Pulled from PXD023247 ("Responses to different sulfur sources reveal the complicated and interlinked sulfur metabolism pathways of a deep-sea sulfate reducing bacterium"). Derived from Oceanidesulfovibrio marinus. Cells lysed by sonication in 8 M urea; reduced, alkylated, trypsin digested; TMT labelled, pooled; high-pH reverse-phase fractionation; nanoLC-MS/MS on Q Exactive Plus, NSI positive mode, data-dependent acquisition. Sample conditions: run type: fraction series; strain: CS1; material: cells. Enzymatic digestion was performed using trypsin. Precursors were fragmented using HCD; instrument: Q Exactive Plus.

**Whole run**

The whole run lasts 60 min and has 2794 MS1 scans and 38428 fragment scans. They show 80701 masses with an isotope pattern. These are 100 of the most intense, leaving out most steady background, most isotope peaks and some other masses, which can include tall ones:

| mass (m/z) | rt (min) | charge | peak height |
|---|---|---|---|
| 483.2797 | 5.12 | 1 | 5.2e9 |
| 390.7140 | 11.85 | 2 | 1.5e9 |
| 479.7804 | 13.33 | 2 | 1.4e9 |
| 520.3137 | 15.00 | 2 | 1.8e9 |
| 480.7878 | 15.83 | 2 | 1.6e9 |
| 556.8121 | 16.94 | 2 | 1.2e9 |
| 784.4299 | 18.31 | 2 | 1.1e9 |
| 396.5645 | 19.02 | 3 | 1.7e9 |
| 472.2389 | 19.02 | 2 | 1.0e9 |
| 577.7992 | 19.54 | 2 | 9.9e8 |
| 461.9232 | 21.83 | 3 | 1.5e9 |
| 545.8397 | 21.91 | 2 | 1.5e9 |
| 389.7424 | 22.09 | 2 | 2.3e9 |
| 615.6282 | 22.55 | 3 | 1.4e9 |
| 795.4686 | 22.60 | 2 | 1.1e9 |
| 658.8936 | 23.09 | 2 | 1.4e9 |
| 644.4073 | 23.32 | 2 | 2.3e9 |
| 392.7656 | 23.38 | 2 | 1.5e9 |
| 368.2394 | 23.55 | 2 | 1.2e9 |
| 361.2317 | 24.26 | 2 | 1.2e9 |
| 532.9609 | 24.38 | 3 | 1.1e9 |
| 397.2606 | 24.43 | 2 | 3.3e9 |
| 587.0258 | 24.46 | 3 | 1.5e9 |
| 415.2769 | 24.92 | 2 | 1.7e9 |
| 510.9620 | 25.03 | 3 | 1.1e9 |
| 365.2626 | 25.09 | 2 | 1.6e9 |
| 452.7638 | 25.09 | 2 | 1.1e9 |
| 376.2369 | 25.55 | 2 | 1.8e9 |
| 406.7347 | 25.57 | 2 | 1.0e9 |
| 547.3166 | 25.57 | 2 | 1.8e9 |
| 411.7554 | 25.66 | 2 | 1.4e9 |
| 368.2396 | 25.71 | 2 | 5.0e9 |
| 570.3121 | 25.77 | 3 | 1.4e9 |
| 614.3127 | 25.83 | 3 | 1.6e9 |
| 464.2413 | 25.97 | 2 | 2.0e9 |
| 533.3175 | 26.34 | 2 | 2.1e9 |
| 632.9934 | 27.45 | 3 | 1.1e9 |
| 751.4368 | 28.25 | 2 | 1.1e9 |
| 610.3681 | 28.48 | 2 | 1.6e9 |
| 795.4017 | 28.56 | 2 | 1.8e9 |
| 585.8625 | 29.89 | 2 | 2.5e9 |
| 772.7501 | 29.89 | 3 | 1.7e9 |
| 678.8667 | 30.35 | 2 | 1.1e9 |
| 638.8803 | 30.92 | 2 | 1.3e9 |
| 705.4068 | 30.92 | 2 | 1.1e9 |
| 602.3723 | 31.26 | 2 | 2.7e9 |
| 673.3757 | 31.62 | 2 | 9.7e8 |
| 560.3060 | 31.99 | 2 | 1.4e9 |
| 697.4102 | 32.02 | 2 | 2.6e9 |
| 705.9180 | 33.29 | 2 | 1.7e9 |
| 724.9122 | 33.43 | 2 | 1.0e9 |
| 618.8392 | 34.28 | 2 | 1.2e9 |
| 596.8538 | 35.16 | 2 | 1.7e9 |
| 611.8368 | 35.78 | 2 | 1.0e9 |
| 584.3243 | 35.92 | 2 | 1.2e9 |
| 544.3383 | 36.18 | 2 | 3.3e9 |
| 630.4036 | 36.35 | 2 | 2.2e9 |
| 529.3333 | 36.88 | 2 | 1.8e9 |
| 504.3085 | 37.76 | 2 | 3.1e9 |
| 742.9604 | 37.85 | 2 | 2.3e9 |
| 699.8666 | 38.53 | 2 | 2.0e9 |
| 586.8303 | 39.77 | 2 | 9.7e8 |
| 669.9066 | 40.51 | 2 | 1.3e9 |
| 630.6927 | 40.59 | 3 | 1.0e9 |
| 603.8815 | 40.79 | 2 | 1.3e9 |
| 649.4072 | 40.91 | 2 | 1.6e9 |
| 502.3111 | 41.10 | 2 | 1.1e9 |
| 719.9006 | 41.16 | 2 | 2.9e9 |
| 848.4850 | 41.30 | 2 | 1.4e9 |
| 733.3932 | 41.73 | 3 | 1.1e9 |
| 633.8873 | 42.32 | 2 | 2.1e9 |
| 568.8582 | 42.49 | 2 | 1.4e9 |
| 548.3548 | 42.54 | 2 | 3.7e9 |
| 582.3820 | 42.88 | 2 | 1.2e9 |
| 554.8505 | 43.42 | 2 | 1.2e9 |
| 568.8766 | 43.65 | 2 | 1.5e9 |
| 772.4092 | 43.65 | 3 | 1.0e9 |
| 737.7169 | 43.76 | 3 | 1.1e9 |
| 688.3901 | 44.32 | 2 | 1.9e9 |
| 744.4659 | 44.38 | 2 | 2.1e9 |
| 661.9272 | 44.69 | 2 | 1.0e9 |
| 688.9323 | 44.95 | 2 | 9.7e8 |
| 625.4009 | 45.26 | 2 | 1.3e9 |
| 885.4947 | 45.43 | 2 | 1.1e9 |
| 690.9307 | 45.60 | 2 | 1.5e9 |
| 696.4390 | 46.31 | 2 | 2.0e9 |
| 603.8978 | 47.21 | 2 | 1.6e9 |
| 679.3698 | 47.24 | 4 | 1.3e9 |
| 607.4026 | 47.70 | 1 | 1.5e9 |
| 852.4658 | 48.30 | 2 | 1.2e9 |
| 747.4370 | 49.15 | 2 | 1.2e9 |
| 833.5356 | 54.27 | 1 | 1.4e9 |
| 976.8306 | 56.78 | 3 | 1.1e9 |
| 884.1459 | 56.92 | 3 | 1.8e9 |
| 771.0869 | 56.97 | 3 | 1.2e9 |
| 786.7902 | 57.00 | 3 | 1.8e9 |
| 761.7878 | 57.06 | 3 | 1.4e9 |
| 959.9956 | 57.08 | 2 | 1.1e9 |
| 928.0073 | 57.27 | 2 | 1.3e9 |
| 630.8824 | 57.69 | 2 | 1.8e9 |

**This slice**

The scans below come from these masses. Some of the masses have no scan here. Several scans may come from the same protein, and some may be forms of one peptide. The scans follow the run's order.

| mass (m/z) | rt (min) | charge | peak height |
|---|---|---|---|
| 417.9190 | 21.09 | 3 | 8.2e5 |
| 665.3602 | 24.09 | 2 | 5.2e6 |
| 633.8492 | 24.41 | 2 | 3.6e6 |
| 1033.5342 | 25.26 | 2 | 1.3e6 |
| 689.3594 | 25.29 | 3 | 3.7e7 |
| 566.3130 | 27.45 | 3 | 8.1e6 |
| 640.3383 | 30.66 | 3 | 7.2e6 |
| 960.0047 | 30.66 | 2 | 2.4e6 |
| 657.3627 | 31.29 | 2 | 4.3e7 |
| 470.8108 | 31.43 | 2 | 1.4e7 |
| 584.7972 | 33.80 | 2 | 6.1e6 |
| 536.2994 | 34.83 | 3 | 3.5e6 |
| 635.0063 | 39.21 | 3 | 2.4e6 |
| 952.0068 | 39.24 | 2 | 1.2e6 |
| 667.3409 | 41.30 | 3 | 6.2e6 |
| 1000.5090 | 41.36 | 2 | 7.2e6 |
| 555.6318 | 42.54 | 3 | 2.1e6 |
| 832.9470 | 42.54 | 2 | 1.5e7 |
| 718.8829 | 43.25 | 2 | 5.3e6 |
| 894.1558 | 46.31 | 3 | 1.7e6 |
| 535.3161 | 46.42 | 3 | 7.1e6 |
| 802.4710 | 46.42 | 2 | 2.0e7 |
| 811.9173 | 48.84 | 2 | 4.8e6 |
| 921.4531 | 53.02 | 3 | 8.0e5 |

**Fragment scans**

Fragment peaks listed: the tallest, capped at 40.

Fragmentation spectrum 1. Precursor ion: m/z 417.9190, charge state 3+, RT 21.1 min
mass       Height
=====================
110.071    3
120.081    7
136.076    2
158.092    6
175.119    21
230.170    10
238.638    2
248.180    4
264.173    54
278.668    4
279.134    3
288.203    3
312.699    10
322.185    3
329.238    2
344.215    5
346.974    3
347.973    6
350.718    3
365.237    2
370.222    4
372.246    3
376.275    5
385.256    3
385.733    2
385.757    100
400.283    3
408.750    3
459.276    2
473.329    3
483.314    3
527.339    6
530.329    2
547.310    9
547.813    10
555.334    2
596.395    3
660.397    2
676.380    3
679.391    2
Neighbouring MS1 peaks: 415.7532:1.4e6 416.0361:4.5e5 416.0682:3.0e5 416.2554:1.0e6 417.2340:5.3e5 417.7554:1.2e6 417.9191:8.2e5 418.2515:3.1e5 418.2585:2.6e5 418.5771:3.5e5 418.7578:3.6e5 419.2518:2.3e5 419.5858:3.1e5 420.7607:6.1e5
Best match: unassigned

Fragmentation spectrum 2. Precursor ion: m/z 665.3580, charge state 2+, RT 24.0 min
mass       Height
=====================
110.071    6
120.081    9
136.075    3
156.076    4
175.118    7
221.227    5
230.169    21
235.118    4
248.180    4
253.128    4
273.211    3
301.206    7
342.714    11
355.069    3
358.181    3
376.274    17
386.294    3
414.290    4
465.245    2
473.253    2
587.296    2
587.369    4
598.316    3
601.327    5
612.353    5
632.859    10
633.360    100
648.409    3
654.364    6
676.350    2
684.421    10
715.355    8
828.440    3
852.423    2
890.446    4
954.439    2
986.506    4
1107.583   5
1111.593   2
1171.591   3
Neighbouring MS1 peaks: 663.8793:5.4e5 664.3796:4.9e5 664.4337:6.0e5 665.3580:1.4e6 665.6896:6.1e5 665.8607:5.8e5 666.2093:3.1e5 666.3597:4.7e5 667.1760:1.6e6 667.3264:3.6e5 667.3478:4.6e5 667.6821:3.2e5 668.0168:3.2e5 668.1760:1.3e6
Best match: [TMT6plex]-ALM[Oxidation]DYDK[TMT6plex]
Assignment confidence: fairly high, 95%
Protein: Tetratricopeptide repeat protein (DQK91_09365, A0A6P1ZHP8)
Peak assignments: 136.075: immonium Y | 230.169: whole tag | 273.211: a1 | 301.206: b1 | 376.274: y1 | 386.294: a2 | 414.290: b2 | 612.353: b4-CH4SO | 633.360: precursor-CH4SO 2+ | 654.364: y3 | 676.350: b4 | 852.423: y5-CH4SO | 890.446: b6-CH4SO | 954.439: b6

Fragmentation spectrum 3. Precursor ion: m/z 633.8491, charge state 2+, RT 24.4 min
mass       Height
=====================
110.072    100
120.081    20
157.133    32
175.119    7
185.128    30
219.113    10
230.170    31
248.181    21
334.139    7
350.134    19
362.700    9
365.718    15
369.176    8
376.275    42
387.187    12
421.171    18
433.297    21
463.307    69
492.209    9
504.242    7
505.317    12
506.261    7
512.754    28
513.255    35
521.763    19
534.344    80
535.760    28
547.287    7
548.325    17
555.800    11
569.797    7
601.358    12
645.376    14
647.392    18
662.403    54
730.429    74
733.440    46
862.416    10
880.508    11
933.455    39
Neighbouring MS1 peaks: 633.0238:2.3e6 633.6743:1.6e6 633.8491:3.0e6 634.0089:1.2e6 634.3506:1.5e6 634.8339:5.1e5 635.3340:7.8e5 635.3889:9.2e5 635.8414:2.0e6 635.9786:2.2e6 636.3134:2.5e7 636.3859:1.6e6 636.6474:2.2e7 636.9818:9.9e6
Best match: ALSDFAQASK[TMT6plex]
Assignment confidence: high, 99%
Protein: Tetratricopeptide repeat protein (DQK91_09365, A0A6P1ZHP8)
Peak assignments: 120.081: immonium F | 157.133: a2 | 185.128: b2 | 219.113: internal FA | 230.170: whole tag | 334.139: internal DFA | 350.134: internal SDF | 369.176: b4-H2O | 376.275: y1 | 387.187: b4 | 421.171: internal SDFA | 463.307: y2 | 534.344: y3 | 645.376: y4-NH3 | 662.403: y4 | 733.440: y5 | 880.508: y6

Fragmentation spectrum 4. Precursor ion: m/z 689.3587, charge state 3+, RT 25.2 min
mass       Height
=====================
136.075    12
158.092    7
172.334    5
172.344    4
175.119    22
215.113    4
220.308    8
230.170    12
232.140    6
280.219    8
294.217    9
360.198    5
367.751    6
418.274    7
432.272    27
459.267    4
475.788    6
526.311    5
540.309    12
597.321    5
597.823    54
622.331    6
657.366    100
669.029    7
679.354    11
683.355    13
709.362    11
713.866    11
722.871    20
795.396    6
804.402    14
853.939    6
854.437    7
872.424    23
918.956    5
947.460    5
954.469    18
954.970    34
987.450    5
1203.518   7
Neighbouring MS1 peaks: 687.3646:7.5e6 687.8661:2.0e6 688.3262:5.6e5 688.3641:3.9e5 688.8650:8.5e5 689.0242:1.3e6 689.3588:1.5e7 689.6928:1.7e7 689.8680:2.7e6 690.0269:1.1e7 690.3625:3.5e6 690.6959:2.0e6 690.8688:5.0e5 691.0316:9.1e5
Best match: [TMT6plex]-K[TMT6plex]FESEDYSYVQGR
Assignment confidence: high, 99%
Protein: Flagellar brake protein (E8L03_18990, A0ABX6NMG0)
Peak assignments: 136.075: immonium Y | 158.092: y1-NH3 | 175.119: y1 | 215.113: y2-NH3 | 230.170: whole tag | 232.140: y2 | 294.217: b1 2+ | 360.198: y3 | 367.751: b2 2+ | 432.272: b3 2+ | 459.267: y4 | 475.788: b4 2+ | 540.309: b5 2+ | 597.823: b6 2+ | 622.331: y5 | 679.354: b7 2+ | 683.355: precursor-H2O 3+ | 709.362: y6 | 713.866: b8-H2O 2+ | 722.871: b8 2+ | 795.396: b9-H2O 2+ | 804.402: b9 2+ | 853.939: b10 2+ | 854.437: b10 2+ isotope | 872.424: y7 | 987.450: y8 | 1203.518: y10

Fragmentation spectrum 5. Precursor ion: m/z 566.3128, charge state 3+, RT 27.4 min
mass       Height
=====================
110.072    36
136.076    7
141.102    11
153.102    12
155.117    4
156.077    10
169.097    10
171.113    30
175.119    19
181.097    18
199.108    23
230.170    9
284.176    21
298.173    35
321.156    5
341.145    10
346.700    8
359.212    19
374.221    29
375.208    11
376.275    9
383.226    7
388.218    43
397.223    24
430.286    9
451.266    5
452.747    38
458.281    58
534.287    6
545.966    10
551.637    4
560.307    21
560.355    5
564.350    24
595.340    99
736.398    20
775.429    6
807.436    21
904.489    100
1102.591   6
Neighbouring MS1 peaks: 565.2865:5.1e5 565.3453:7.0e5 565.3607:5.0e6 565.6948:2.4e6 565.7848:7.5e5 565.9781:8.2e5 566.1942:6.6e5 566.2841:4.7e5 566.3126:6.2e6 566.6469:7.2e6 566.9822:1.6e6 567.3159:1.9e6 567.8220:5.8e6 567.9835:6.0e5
Best match: [TMT6plex]-EVHPTPAGDILYR
Assignment confidence: high, 99%
Protein: LysR family transcriptional regulator (DQK91_15985, A0A6P1ZDB4)
Peak assignments: 110.072: immonium H | 136.076: immonium Y | 141.102: internal PA-CO | 169.097: internal PA | 171.113: internal PT-CO | 175.119: y1 | 181.097: internal PT-H2O | 199.108: internal PT | 230.170: whole tag | 298.173: b3 2+ | 321.156: y2-NH3 | 341.145: internal PAGD | 346.700: b4 2+ | 359.212: b1 | 388.218: b5-H2O 2+ | 397.223: b5 2+ | 430.286: a2 | 451.266: y3 | 452.747: y8 2+ | 458.281: b2 | 560.307: precursor-H2O 3+ | 564.350: y4 | 595.340: b3 | 736.398: y6 | 775.429: b5-H2O | 807.436: y7 | 904.489: y8 | 1102.591: y10

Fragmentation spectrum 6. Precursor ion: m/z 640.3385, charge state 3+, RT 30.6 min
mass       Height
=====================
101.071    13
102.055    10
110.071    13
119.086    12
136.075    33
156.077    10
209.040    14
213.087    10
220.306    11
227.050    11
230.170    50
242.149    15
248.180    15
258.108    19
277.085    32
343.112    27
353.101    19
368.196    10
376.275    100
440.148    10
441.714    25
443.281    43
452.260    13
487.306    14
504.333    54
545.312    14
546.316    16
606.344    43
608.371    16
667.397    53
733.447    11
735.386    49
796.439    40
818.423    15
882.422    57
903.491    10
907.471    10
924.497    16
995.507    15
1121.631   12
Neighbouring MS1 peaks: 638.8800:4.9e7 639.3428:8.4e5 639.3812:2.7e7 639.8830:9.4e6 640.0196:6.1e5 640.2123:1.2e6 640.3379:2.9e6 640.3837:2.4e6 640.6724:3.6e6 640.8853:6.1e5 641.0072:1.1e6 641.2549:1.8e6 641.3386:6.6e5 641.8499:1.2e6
Best match: [TMT6plex]-AAAYEM[Oxidation]IQEYQK[TMT6plex]
Assignment confidence: high, 99%
Protein: Tetratricopeptide repeat protein (DQK91_09365, A0A6P1ZHP8)
Peak assignments: 101.071: immonium Q | 102.055: immonium E | 136.075: immonium Y | 230.170: whole tag | 242.149: internal IQ | 258.108: internal QE | 277.085: internal EM[Oxidation] | 376.275: y1 | 440.148: internal YEM[Oxidation] | 443.281: b3 | 487.306: y2-NH3 | 504.333: y2 | 606.344: b4 | 667.397: y3 | 735.386: b5 | 796.439: y4 | 818.423: b6-CH4SO | 882.422: b6 | 907.471: y5-NH3 | 924.497: y5 | 995.507: b7

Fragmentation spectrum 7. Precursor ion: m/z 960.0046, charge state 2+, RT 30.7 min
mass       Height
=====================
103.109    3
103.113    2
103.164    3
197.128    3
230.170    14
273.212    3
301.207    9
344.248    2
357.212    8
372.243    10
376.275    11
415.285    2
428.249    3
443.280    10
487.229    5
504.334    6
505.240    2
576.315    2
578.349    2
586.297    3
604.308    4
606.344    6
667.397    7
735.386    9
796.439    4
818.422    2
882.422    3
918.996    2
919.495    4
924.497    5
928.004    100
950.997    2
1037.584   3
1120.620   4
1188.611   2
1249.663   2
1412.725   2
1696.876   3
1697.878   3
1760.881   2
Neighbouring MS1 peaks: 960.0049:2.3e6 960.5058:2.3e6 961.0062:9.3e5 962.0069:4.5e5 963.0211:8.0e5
Same neutral mass as scan 6, at another charge and at about the same time. The peaks in common include that scan's b4, b5, b6, y1, y2, y3, y4 and y5.
Best match: [TMT6plex]-AAAYEM[Oxidation]IQEYQK[TMT6plex]
Assignment confidence: high, 99%
Protein: Tetratricopeptide repeat protein (DQK91_09365, A0A6P1ZHP8)
Peak assignments: 230.170: whole tag | 273.212: a1 | 301.207: b1 | 344.248: a2 | 372.243: b2 | 376.275: y1 | 415.285: a3 | 443.280: b3 | 504.334: y2 | 578.349: a4 | 606.344: b4 | 667.397: y3 | 735.386: b5 | 796.439: y4 | 818.422: b6-CH4SO | 882.422: b6 | 924.497: y5 | 928.004: precursor-CH4SO 2+ | 950.997: precursor-H2O 2+ | 1037.584: y6 | 1120.620: y7-CH4SO | 1188.611: b9-CH4SO | 1249.663: y8-CH4SO | 1412.725: y9-CH4SO

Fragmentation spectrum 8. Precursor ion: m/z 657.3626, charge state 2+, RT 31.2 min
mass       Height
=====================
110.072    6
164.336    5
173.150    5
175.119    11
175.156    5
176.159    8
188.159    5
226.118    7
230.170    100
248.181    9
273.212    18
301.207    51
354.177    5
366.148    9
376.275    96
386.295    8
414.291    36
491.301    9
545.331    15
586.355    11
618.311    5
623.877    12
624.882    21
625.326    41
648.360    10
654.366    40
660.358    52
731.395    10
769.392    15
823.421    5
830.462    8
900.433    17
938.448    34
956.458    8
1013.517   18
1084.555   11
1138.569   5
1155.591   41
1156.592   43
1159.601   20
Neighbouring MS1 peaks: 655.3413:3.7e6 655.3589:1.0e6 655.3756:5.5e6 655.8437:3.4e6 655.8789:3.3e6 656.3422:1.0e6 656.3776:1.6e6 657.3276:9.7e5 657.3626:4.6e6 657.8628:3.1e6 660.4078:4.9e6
Relative to scan 2, this peptide measures about 15.99 Da lighter. Shared peaks include scan 2's b1, b2, y1 and y3. Moved by the same mass: that scan's b4 to 660.358, b6 to 938.448.
Best match: [TMT6plex]-ALMDYDK[TMT6plex]
Assignment confidence: high, 99%
Protein: Tetratricopeptide repeat protein (DQK91_09365, A0A6P1ZHP8)
Peak assignments: 230.170: whole tag | 273.212: a1 | 301.207: b1 | 376.275: y1 | 386.295: a2 | 414.291: b2 | 491.301: y2 | 545.331: b3 | 648.360: precursor-H2O 2+ | 654.366: y3 | 660.358: b4 | 769.392: y4 | 823.421: b5 | 900.433: y5 | 938.448: b6 | 1013.517: y6

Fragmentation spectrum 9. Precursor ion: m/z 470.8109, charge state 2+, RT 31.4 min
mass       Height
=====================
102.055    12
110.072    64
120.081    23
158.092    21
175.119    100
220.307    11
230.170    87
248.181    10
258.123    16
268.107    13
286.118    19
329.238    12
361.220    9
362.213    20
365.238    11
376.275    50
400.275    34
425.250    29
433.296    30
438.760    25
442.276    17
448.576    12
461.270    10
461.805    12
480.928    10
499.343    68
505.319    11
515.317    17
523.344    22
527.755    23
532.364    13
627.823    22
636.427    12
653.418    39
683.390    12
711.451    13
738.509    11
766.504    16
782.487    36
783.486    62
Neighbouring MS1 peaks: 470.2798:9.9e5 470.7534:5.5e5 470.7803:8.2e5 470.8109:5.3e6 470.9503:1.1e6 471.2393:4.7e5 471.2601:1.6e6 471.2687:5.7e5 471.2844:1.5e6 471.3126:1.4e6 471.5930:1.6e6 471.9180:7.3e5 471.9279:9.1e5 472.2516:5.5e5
Best match: [TMT6plex]-GIVPGLR
Assignment confidence: low, 40%
Protein: Phosphoenolpyruvate synthase (E8L03_12545, A0ABX6NI22), if the peptide is right
Peak assignments: 158.092: y1-NH3 | 175.119: y1 | 230.170: whole tag | 400.275: b2 | 425.250: y4-NH3 | 442.276: y4 | 461.805: precursor-H2O 2+ | 499.343: b3 | 653.418: b5 | 738.509: a6 | 766.504: b6

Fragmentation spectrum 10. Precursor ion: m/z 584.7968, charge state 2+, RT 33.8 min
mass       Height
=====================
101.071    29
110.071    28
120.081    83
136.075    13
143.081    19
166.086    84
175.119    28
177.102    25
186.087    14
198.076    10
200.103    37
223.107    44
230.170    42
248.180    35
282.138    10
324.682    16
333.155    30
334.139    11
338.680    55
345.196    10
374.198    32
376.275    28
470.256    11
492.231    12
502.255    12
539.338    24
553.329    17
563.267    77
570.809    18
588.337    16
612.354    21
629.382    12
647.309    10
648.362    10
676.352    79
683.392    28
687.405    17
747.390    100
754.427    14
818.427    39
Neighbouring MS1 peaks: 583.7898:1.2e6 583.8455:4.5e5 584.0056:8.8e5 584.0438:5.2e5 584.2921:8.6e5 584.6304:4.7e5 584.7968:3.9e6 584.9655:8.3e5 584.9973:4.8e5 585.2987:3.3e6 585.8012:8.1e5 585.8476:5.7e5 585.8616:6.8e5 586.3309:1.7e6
Best match: [TMT6plex]-DM[Oxidation]ALAAQGF
Assignment confidence: high, 99%
Protein: Tetratricopeptide repeat protein (DQK91_09365, A0A6P1ZHP8)
Peak assignments: 101.071: immonium Q | 120.081: immonium F | 143.081: internal AA | 166.086: y1 | 186.087: internal QG | 200.103: internal AQ | 223.107: y2 | 230.170: whole tag | 333.155: y3-H2O | 334.139: y3-NH3 | 345.196: b1 | 492.231: b2 | 563.267: b3 | 612.354: b4-CH4SO | 648.362: a4 | 676.352: b4 | 683.392: b5-CH4SO | 747.390: b5 | 754.427: b6-CH4SO | 818.427: b6

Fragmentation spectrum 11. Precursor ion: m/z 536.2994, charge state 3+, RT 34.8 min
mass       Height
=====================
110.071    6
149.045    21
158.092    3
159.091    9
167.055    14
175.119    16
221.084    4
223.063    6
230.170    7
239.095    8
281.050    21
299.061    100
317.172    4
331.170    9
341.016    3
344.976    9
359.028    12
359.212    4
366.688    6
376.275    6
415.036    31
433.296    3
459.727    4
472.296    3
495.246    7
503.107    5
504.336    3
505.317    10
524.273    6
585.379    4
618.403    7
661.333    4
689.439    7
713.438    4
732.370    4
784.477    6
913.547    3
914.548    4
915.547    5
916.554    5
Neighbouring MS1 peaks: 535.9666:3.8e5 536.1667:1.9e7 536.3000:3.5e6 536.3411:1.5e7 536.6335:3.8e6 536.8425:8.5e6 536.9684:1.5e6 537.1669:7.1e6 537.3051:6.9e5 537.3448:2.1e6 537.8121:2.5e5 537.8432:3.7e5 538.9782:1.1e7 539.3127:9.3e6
Best match: [TMT6plex]-YMHAWAIEK[TMT6plex]
Assignment confidence: high, 99%
Protein: YgeY family selenium metabolism-linked hydrolase (E8L03_05120, A0ABX6NE59)
Peak assignments: 110.071: immonium H | 159.091: immonium W | 230.170: whole tag | 331.170: b3 2+ | 366.688: b4 2+ | 376.275: y1 | 459.727: b5 2+ | 495.246: b6 2+ | 505.317: y2 | 524.273: b2 | 618.403: y3 | 661.333: b3 | 689.439: y4 | 732.370: b4

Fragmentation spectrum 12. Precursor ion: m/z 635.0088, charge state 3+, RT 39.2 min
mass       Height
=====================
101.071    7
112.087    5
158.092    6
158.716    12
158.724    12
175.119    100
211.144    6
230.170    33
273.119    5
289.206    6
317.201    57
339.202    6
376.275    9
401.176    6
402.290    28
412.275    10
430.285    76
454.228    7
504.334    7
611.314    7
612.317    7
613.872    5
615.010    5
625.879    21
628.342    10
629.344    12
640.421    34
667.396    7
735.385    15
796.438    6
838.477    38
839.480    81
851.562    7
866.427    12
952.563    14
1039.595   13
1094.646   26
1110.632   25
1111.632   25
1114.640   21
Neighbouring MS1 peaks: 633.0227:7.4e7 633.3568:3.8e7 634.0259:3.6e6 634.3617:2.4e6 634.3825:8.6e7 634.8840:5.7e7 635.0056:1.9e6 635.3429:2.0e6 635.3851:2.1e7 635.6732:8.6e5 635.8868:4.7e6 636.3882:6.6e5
Against scan 6, the neutral mass is about 15.99 Da lighter. Recurring here: scan 6's b5, y1, y2, y3 and y4. Shifted by that mass: scan 6's b6 to 866.427.
Best match: [TMT6plex]-AAAYEMIQEYQK[TMT6plex]
Assignment confidence: fairly high, 90%
Protein: Tetratricopeptide repeat protein (DQK91_09365, A0A6P1ZHP8)
Peak assignments: 101.071: immonium Q | 230.170: whole tag | 376.275: y1 | 504.334: y2 | 667.396: y3 | 735.385: b5 | 796.438: y4 | 866.427: b6

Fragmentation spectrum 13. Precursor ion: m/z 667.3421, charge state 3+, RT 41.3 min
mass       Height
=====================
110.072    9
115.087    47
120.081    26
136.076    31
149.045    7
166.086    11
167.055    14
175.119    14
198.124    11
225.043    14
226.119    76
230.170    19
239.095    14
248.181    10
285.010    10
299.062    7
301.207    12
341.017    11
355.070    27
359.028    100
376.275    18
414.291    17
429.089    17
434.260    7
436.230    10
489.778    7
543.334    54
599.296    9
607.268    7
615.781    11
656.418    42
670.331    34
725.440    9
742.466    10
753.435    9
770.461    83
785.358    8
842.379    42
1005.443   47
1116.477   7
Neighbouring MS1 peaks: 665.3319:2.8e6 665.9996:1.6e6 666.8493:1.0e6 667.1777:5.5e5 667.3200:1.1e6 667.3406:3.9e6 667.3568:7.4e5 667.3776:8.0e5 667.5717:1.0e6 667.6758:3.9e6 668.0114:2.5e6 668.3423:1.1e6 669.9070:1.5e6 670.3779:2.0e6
Best match: [TMT6plex]-AIELNPQYGDAYFNR
Assignment confidence: high, 99%
Protein: Tetratricopeptide repeat protein (DQK91_09365, A0A6P1ZHP8)
Peak assignments: 120.081: immonium F | 136.076: immonium Y | 175.119: y1 | 198.124: internal PQ-CO | 226.119: internal PQ | 230.170: whole tag | 301.207: b1 | 414.291: b2 | 436.230: y3 | 543.334: b3 | 599.296: y4 | 607.268: y10-NH3 2+ | 615.781: y10 2+ | 656.418: b4 | 670.331: y5 | 742.466: a5 | 753.435: b5-NH3 | 770.461: b5 | 785.358: y6 | 842.379: y7 | 1005.443: y8 | 1116.477: y9-NH3

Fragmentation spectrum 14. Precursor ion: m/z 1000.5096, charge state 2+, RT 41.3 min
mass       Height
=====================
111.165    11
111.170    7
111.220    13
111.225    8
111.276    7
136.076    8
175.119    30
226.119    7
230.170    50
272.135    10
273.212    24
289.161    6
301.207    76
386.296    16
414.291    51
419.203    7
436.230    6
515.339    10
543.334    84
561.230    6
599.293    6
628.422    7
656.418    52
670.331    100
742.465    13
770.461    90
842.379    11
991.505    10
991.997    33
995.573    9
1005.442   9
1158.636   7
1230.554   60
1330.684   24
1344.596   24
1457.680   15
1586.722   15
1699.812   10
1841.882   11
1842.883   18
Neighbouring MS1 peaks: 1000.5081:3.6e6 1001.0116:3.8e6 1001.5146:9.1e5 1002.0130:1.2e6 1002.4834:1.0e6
Same neutral mass as scan 13, at another charge and at about the same time. Recurring here: scan 13's b4, b5, y1, y3, y4, y5, y7 and y8.
Best match: [TMT6plex]-AIELNPQYGDAYFNR
Assignment confidence: high, 99%
Protein: Tetratricopeptide repeat protein (DQK91_09365, A0A6P1ZHP8)
Peak assignments: 136.076: immonium Y | 175.119: y1 | 226.119: internal PQ | 230.170: whole tag | 272.135: y2-NH3 | 273.212: a1 | 289.161: y2 | 301.207: b1 | 386.296: a2 | 414.291: b2 | 419.203: y3-NH3 | 436.230: y3 | 515.339: a3 | 543.334: b3 | 561.230: internal PQYGD | 599.293: y4 | 628.422: a4 | 656.418: b4 | 670.331: y5 | 742.465: a5 | 770.461: b5 | 842.379: y7 | 991.505: precursor-H2O 2+ | 991.997: precursor-NH3 2+ | 995.573: b7 | 1005.442: y8 | 1158.636: b8 | 1230.554: y10 | 1330.684: b10 | 1344.596: y11 | 1457.680: y12 | 1586.722: y13 | 1699.812: y14

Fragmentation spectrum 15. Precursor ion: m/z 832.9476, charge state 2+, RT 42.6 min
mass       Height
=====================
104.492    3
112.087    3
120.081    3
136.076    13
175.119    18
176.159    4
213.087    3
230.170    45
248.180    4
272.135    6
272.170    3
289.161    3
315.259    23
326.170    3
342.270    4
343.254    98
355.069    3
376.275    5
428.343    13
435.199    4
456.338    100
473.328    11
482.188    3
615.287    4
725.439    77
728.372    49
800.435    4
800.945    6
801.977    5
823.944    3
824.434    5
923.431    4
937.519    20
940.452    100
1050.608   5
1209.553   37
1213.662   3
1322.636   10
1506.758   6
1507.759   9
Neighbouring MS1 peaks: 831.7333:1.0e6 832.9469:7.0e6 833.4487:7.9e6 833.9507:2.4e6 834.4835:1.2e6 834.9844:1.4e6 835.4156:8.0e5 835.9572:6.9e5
Best match: [TMT6plex]-LLPGDPDIYYNR
Assignment confidence: high, 99%
Protein: Tetratricopeptide repeat protein (DQK91_09365, A0A6P1ZHP8)
Peak assignments: 112.087: immonium R-NH3 | 136.076: immonium Y | 175.119: y1 | 213.087: internal DP | 230.170: whole tag | 272.135: y2-NH3 | 289.161: y2 | 315.259: a1 | 326.170: internal PDI | 343.254: b1 | 428.343: a2 | 435.199: y3-NH3 | 456.338: b2 | 482.188: internal PGDPD | 615.287: y4 | 725.439: b5 | 728.372: y5 | 823.944: precursor-H2O 2+ | 824.434: precursor-NH3 2+ | 923.431: y7-NH3 | 937.519: b7 | 940.452: y7 | 1050.608: b8 | 1209.553: y10 | 1213.662: b9 | 1322.636: y11

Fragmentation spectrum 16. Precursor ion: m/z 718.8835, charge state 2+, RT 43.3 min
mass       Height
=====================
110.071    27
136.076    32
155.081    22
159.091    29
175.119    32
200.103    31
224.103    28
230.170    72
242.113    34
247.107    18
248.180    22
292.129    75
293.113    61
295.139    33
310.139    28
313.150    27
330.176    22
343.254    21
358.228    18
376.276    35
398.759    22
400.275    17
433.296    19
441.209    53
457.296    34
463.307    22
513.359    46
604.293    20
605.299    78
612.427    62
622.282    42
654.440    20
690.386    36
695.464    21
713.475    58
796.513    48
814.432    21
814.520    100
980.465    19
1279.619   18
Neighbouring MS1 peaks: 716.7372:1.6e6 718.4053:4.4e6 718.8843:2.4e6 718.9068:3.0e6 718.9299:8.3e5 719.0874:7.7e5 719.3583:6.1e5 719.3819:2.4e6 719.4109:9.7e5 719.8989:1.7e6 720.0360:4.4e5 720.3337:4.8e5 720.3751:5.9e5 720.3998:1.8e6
Best match: [TMT6plex]-GAVPMEWVYR
Assignment confidence: fairly high, 90%
Protein: Bacteriophage CI repressor N-terminal domain-containing protein (DQK91_14430, A0A6P1ZEW1)
Peak assignments: 136.076: immonium Y | 159.091: immonium W | 175.119: y1 | 230.170: whole tag | 358.228: b2 | 457.296: b3 | 814.432: b6 | 980.465: y7

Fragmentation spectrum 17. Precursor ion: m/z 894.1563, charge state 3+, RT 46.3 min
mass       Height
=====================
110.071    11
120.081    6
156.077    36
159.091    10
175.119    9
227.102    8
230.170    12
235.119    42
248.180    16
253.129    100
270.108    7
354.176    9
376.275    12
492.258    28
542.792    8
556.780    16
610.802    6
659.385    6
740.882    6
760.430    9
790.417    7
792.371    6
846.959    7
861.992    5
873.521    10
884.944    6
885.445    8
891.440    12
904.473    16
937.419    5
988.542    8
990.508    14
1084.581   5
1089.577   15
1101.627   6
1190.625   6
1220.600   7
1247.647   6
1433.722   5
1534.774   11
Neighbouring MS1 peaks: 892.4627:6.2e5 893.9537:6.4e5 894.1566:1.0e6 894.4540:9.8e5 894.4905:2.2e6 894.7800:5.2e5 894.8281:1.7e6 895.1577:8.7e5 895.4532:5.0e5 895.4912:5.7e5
Best match: [TMT6plex]-QEQRPDEPGITVLDITGAAVSVR
Assignment confidence: fairly high, 90%
Protein: Bacteriophage CI repressor N-terminal domain-containing protein (DQK91_14430, A0A6P1ZEW1)
Peak assignments: 175.119: y1 | 230.170: whole tag | 492.258: b6 2+ | 556.780: b7 2+ | 659.385: y7 | 740.882: b11 2+ | 760.430: y8 | 790.417: b12 2+ | 846.959: b13 2+ | 873.521: y9 | 904.473: b14 2+ | 988.542: y10 | 1101.627: y11

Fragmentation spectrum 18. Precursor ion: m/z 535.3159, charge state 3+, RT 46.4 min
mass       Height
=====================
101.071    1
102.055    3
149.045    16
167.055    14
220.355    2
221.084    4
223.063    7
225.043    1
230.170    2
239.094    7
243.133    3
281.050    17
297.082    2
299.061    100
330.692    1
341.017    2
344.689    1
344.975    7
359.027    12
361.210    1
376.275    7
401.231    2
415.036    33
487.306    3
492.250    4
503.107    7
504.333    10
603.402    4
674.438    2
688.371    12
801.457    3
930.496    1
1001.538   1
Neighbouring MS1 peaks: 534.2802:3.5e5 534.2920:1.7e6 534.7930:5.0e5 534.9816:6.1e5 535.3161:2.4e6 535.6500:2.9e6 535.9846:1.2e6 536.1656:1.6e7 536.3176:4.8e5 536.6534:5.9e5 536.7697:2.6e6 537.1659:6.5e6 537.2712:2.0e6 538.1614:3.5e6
Best match: [TMT6plex]-MMPVIEAVQK[TMT6plex]
Assignment confidence: high, 99%
Protein: YgeY family selenium metabolism-linked hydrolase (E8L03_05120, A0ABX6NE59)
Peak assignments: 101.071: immonium Q | 102.055: immonium E | 230.170: whole tag | 361.210: b1 | 376.275: y1 | 487.306: y2-NH3 | 492.250: b2 | 504.333: y2 | 603.402: y3 | 674.438: y4 | 688.371: b4 | 801.457: b5 | 930.496: b6 | 1001.538: b7

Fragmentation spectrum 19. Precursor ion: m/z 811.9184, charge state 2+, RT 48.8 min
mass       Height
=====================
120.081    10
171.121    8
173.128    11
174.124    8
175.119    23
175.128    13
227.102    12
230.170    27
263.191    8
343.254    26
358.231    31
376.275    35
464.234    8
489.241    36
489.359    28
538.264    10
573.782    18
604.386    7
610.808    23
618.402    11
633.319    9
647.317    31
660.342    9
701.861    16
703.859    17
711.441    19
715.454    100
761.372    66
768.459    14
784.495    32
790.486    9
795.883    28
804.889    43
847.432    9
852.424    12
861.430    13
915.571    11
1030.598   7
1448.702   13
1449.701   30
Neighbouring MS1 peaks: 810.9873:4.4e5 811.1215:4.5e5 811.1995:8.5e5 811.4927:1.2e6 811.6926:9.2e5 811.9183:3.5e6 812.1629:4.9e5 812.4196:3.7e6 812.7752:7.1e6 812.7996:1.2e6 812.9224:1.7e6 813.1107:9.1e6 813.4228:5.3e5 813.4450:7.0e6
Best match: not identified

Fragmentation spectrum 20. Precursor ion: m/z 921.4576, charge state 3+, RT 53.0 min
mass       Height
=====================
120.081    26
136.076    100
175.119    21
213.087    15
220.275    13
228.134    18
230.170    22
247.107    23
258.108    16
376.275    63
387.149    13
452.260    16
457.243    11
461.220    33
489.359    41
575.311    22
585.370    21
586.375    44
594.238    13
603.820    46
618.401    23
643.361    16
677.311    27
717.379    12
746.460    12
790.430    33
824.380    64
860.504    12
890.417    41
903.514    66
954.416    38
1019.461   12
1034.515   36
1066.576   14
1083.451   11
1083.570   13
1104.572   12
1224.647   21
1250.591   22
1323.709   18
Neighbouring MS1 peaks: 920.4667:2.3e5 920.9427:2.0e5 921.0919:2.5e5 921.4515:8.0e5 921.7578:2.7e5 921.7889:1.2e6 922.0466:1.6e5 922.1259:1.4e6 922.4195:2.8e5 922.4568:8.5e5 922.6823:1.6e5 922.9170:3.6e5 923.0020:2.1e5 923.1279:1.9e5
Best match: [TMT6plex]-LQGDFIYTGVVQEEPAEM[Oxidation]FGMR
Assignment confidence: medium, 65%
Alternatives: [TMT6plex]-LQGDFIYTGVVQEEPAEMFGM[Oxidation]R - very low, 25%
Protein: YgeY family selenium metabolism-linked hydrolase (E8L03_05120, A0ABX6NE59)
Peak assignments for the leading candidate: 120.081: immonium F | 136.076: immonium Y | 175.119: y1 | 230.170: whole tag | 387.149: internal QEE | 643.361: b4 | 790.430: b5 | 890.417: y8-CH4SO | 903.514: b6 | 954.416: y8 | 1019.461: y9-CH4SO | 1066.576: b7 | 1083.451: y9 | 1224.647: b9 | 1323.709: b10

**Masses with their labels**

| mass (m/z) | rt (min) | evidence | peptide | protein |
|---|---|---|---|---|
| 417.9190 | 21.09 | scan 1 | unknown | - |
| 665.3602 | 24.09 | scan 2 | [TMT6plex]-ALM[Oxidation]DYDK[TMT6plex] | Tetratricopeptide repeat protein (A0A6P1ZHP8) |
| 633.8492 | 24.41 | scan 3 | ALSDFAQASK[TMT6plex] | Tetratricopeptide repeat protein (A0A6P1ZHP8) |
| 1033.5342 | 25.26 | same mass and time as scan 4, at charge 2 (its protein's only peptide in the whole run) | [TMT6plex]-K[TMT6plex]FESEDYSYVQGR | Flagellar brake protein (A0ABX6NMG0) (rests on one peptide) |
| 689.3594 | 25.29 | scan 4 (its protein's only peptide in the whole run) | [TMT6plex]-K[TMT6plex]FESEDYSYVQGR | Flagellar brake protein (A0ABX6NMG0) (rests on one peptide) |
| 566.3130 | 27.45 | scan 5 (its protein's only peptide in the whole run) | [TMT6plex]-EVHPTPAGDILYR | LysR family transcriptional regulator (A0A6P1ZDB4) (rests on one peptide) |
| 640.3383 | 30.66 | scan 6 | [TMT6plex]-AAAYEM[Oxidation]IQEYQK[TMT6plex] | Tetratricopeptide repeat protein (A0A6P1ZHP8) |
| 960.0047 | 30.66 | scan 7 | [TMT6plex]-AAAYEM[Oxidation]IQEYQK[TMT6plex] | Tetratricopeptide repeat protein (A0A6P1ZHP8) |
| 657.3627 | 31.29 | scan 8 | [TMT6plex]-ALMDYDK[TMT6plex] | Tetratricopeptide repeat protein (A0A6P1ZHP8) |
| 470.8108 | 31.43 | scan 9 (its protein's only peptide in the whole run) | [TMT6plex]-GIVPGLR (only a guess) | Phosphoenolpyruvate synthase (A0ABX6NI22), if the peptide is right (rests on one peptide) |
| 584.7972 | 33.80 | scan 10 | [TMT6plex]-DM[Oxidation]ALAAQGF | Tetratricopeptide repeat protein (A0A6P1ZHP8) |
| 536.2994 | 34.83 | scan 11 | [TMT6plex]-YMHAWAIEK[TMT6plex] | YgeY family selenium metabolism-linked hydrolase (A0ABX6NE59) |
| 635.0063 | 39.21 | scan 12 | [TMT6plex]-AAAYEMIQEYQK[TMT6plex] | Tetratricopeptide repeat protein (A0A6P1ZHP8) |
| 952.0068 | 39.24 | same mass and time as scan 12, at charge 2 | [TMT6plex]-AAAYEMIQEYQK[TMT6plex] | Tetratricopeptide repeat protein (A0A6P1ZHP8) |
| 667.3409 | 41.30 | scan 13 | [TMT6plex]-AIELNPQYGDAYFNR | Tetratricopeptide repeat protein (A0A6P1ZHP8) |
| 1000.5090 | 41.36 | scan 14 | [TMT6plex]-AIELNPQYGDAYFNR | Tetratricopeptide repeat protein (A0A6P1ZHP8) |
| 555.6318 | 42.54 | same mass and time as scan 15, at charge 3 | [TMT6plex]-LLPGDPDIYYNR | Tetratricopeptide repeat protein (A0A6P1ZHP8) |
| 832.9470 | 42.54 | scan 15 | [TMT6plex]-LLPGDPDIYYNR | Tetratricopeptide repeat protein (A0A6P1ZHP8) |
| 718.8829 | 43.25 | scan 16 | [TMT6plex]-GAVPMEWVYR | Bacteriophage CI repressor N-terminal domain-containing protein (A0A6P1ZEW1) |
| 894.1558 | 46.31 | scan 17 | [TMT6plex]-QEQRPDEPGITVLDITGAAVSVR | Bacteriophage CI repressor N-terminal domain-containing protein (A0A6P1ZEW1) |
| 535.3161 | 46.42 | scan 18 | [TMT6plex]-MMPVIEAVQK[TMT6plex] | YgeY family selenium metabolism-linked hydrolase (A0ABX6NE59) |
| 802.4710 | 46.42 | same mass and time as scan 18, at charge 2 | [TMT6plex]-MMPVIEAVQK[TMT6plex] | YgeY family selenium metabolism-linked hydrolase (A0ABX6NE59) |
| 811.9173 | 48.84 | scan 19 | unknown | - |
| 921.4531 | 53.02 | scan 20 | [TMT6plex]-LQGDFIYTGVVQEEPAEM[Oxidation]FGMR (site uncertain) | YgeY family selenium metabolism-linked hydrolase (A0ABX6NE59) |

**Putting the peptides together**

- Scans 2, 3, 6, 7, 8, 10, 12, 13, 14 and 15: 6 peptides of Tetratricopeptide repeat protein (DQK91_09365, A0A6P1ZHP8). These scans cover residues 127-148, 164-172 and 256-289 of its 342 residues.
- Scans 11, 18 and 20: 3 peptides of YgeY family selenium metabolism-linked hydrolase (E8L03_05120, A0ABX6NE59). These scans cover residues 133-154, 215-224 and 318-326 of its 406 residues.
- Scans 16 and 17: 2 peptides of Bacteriophage CI repressor N-terminal domain-containing protein (DQK91_14430, A0A6P1ZEW1). These scans cover residues 48-57 and 78-100 of its 254 residues.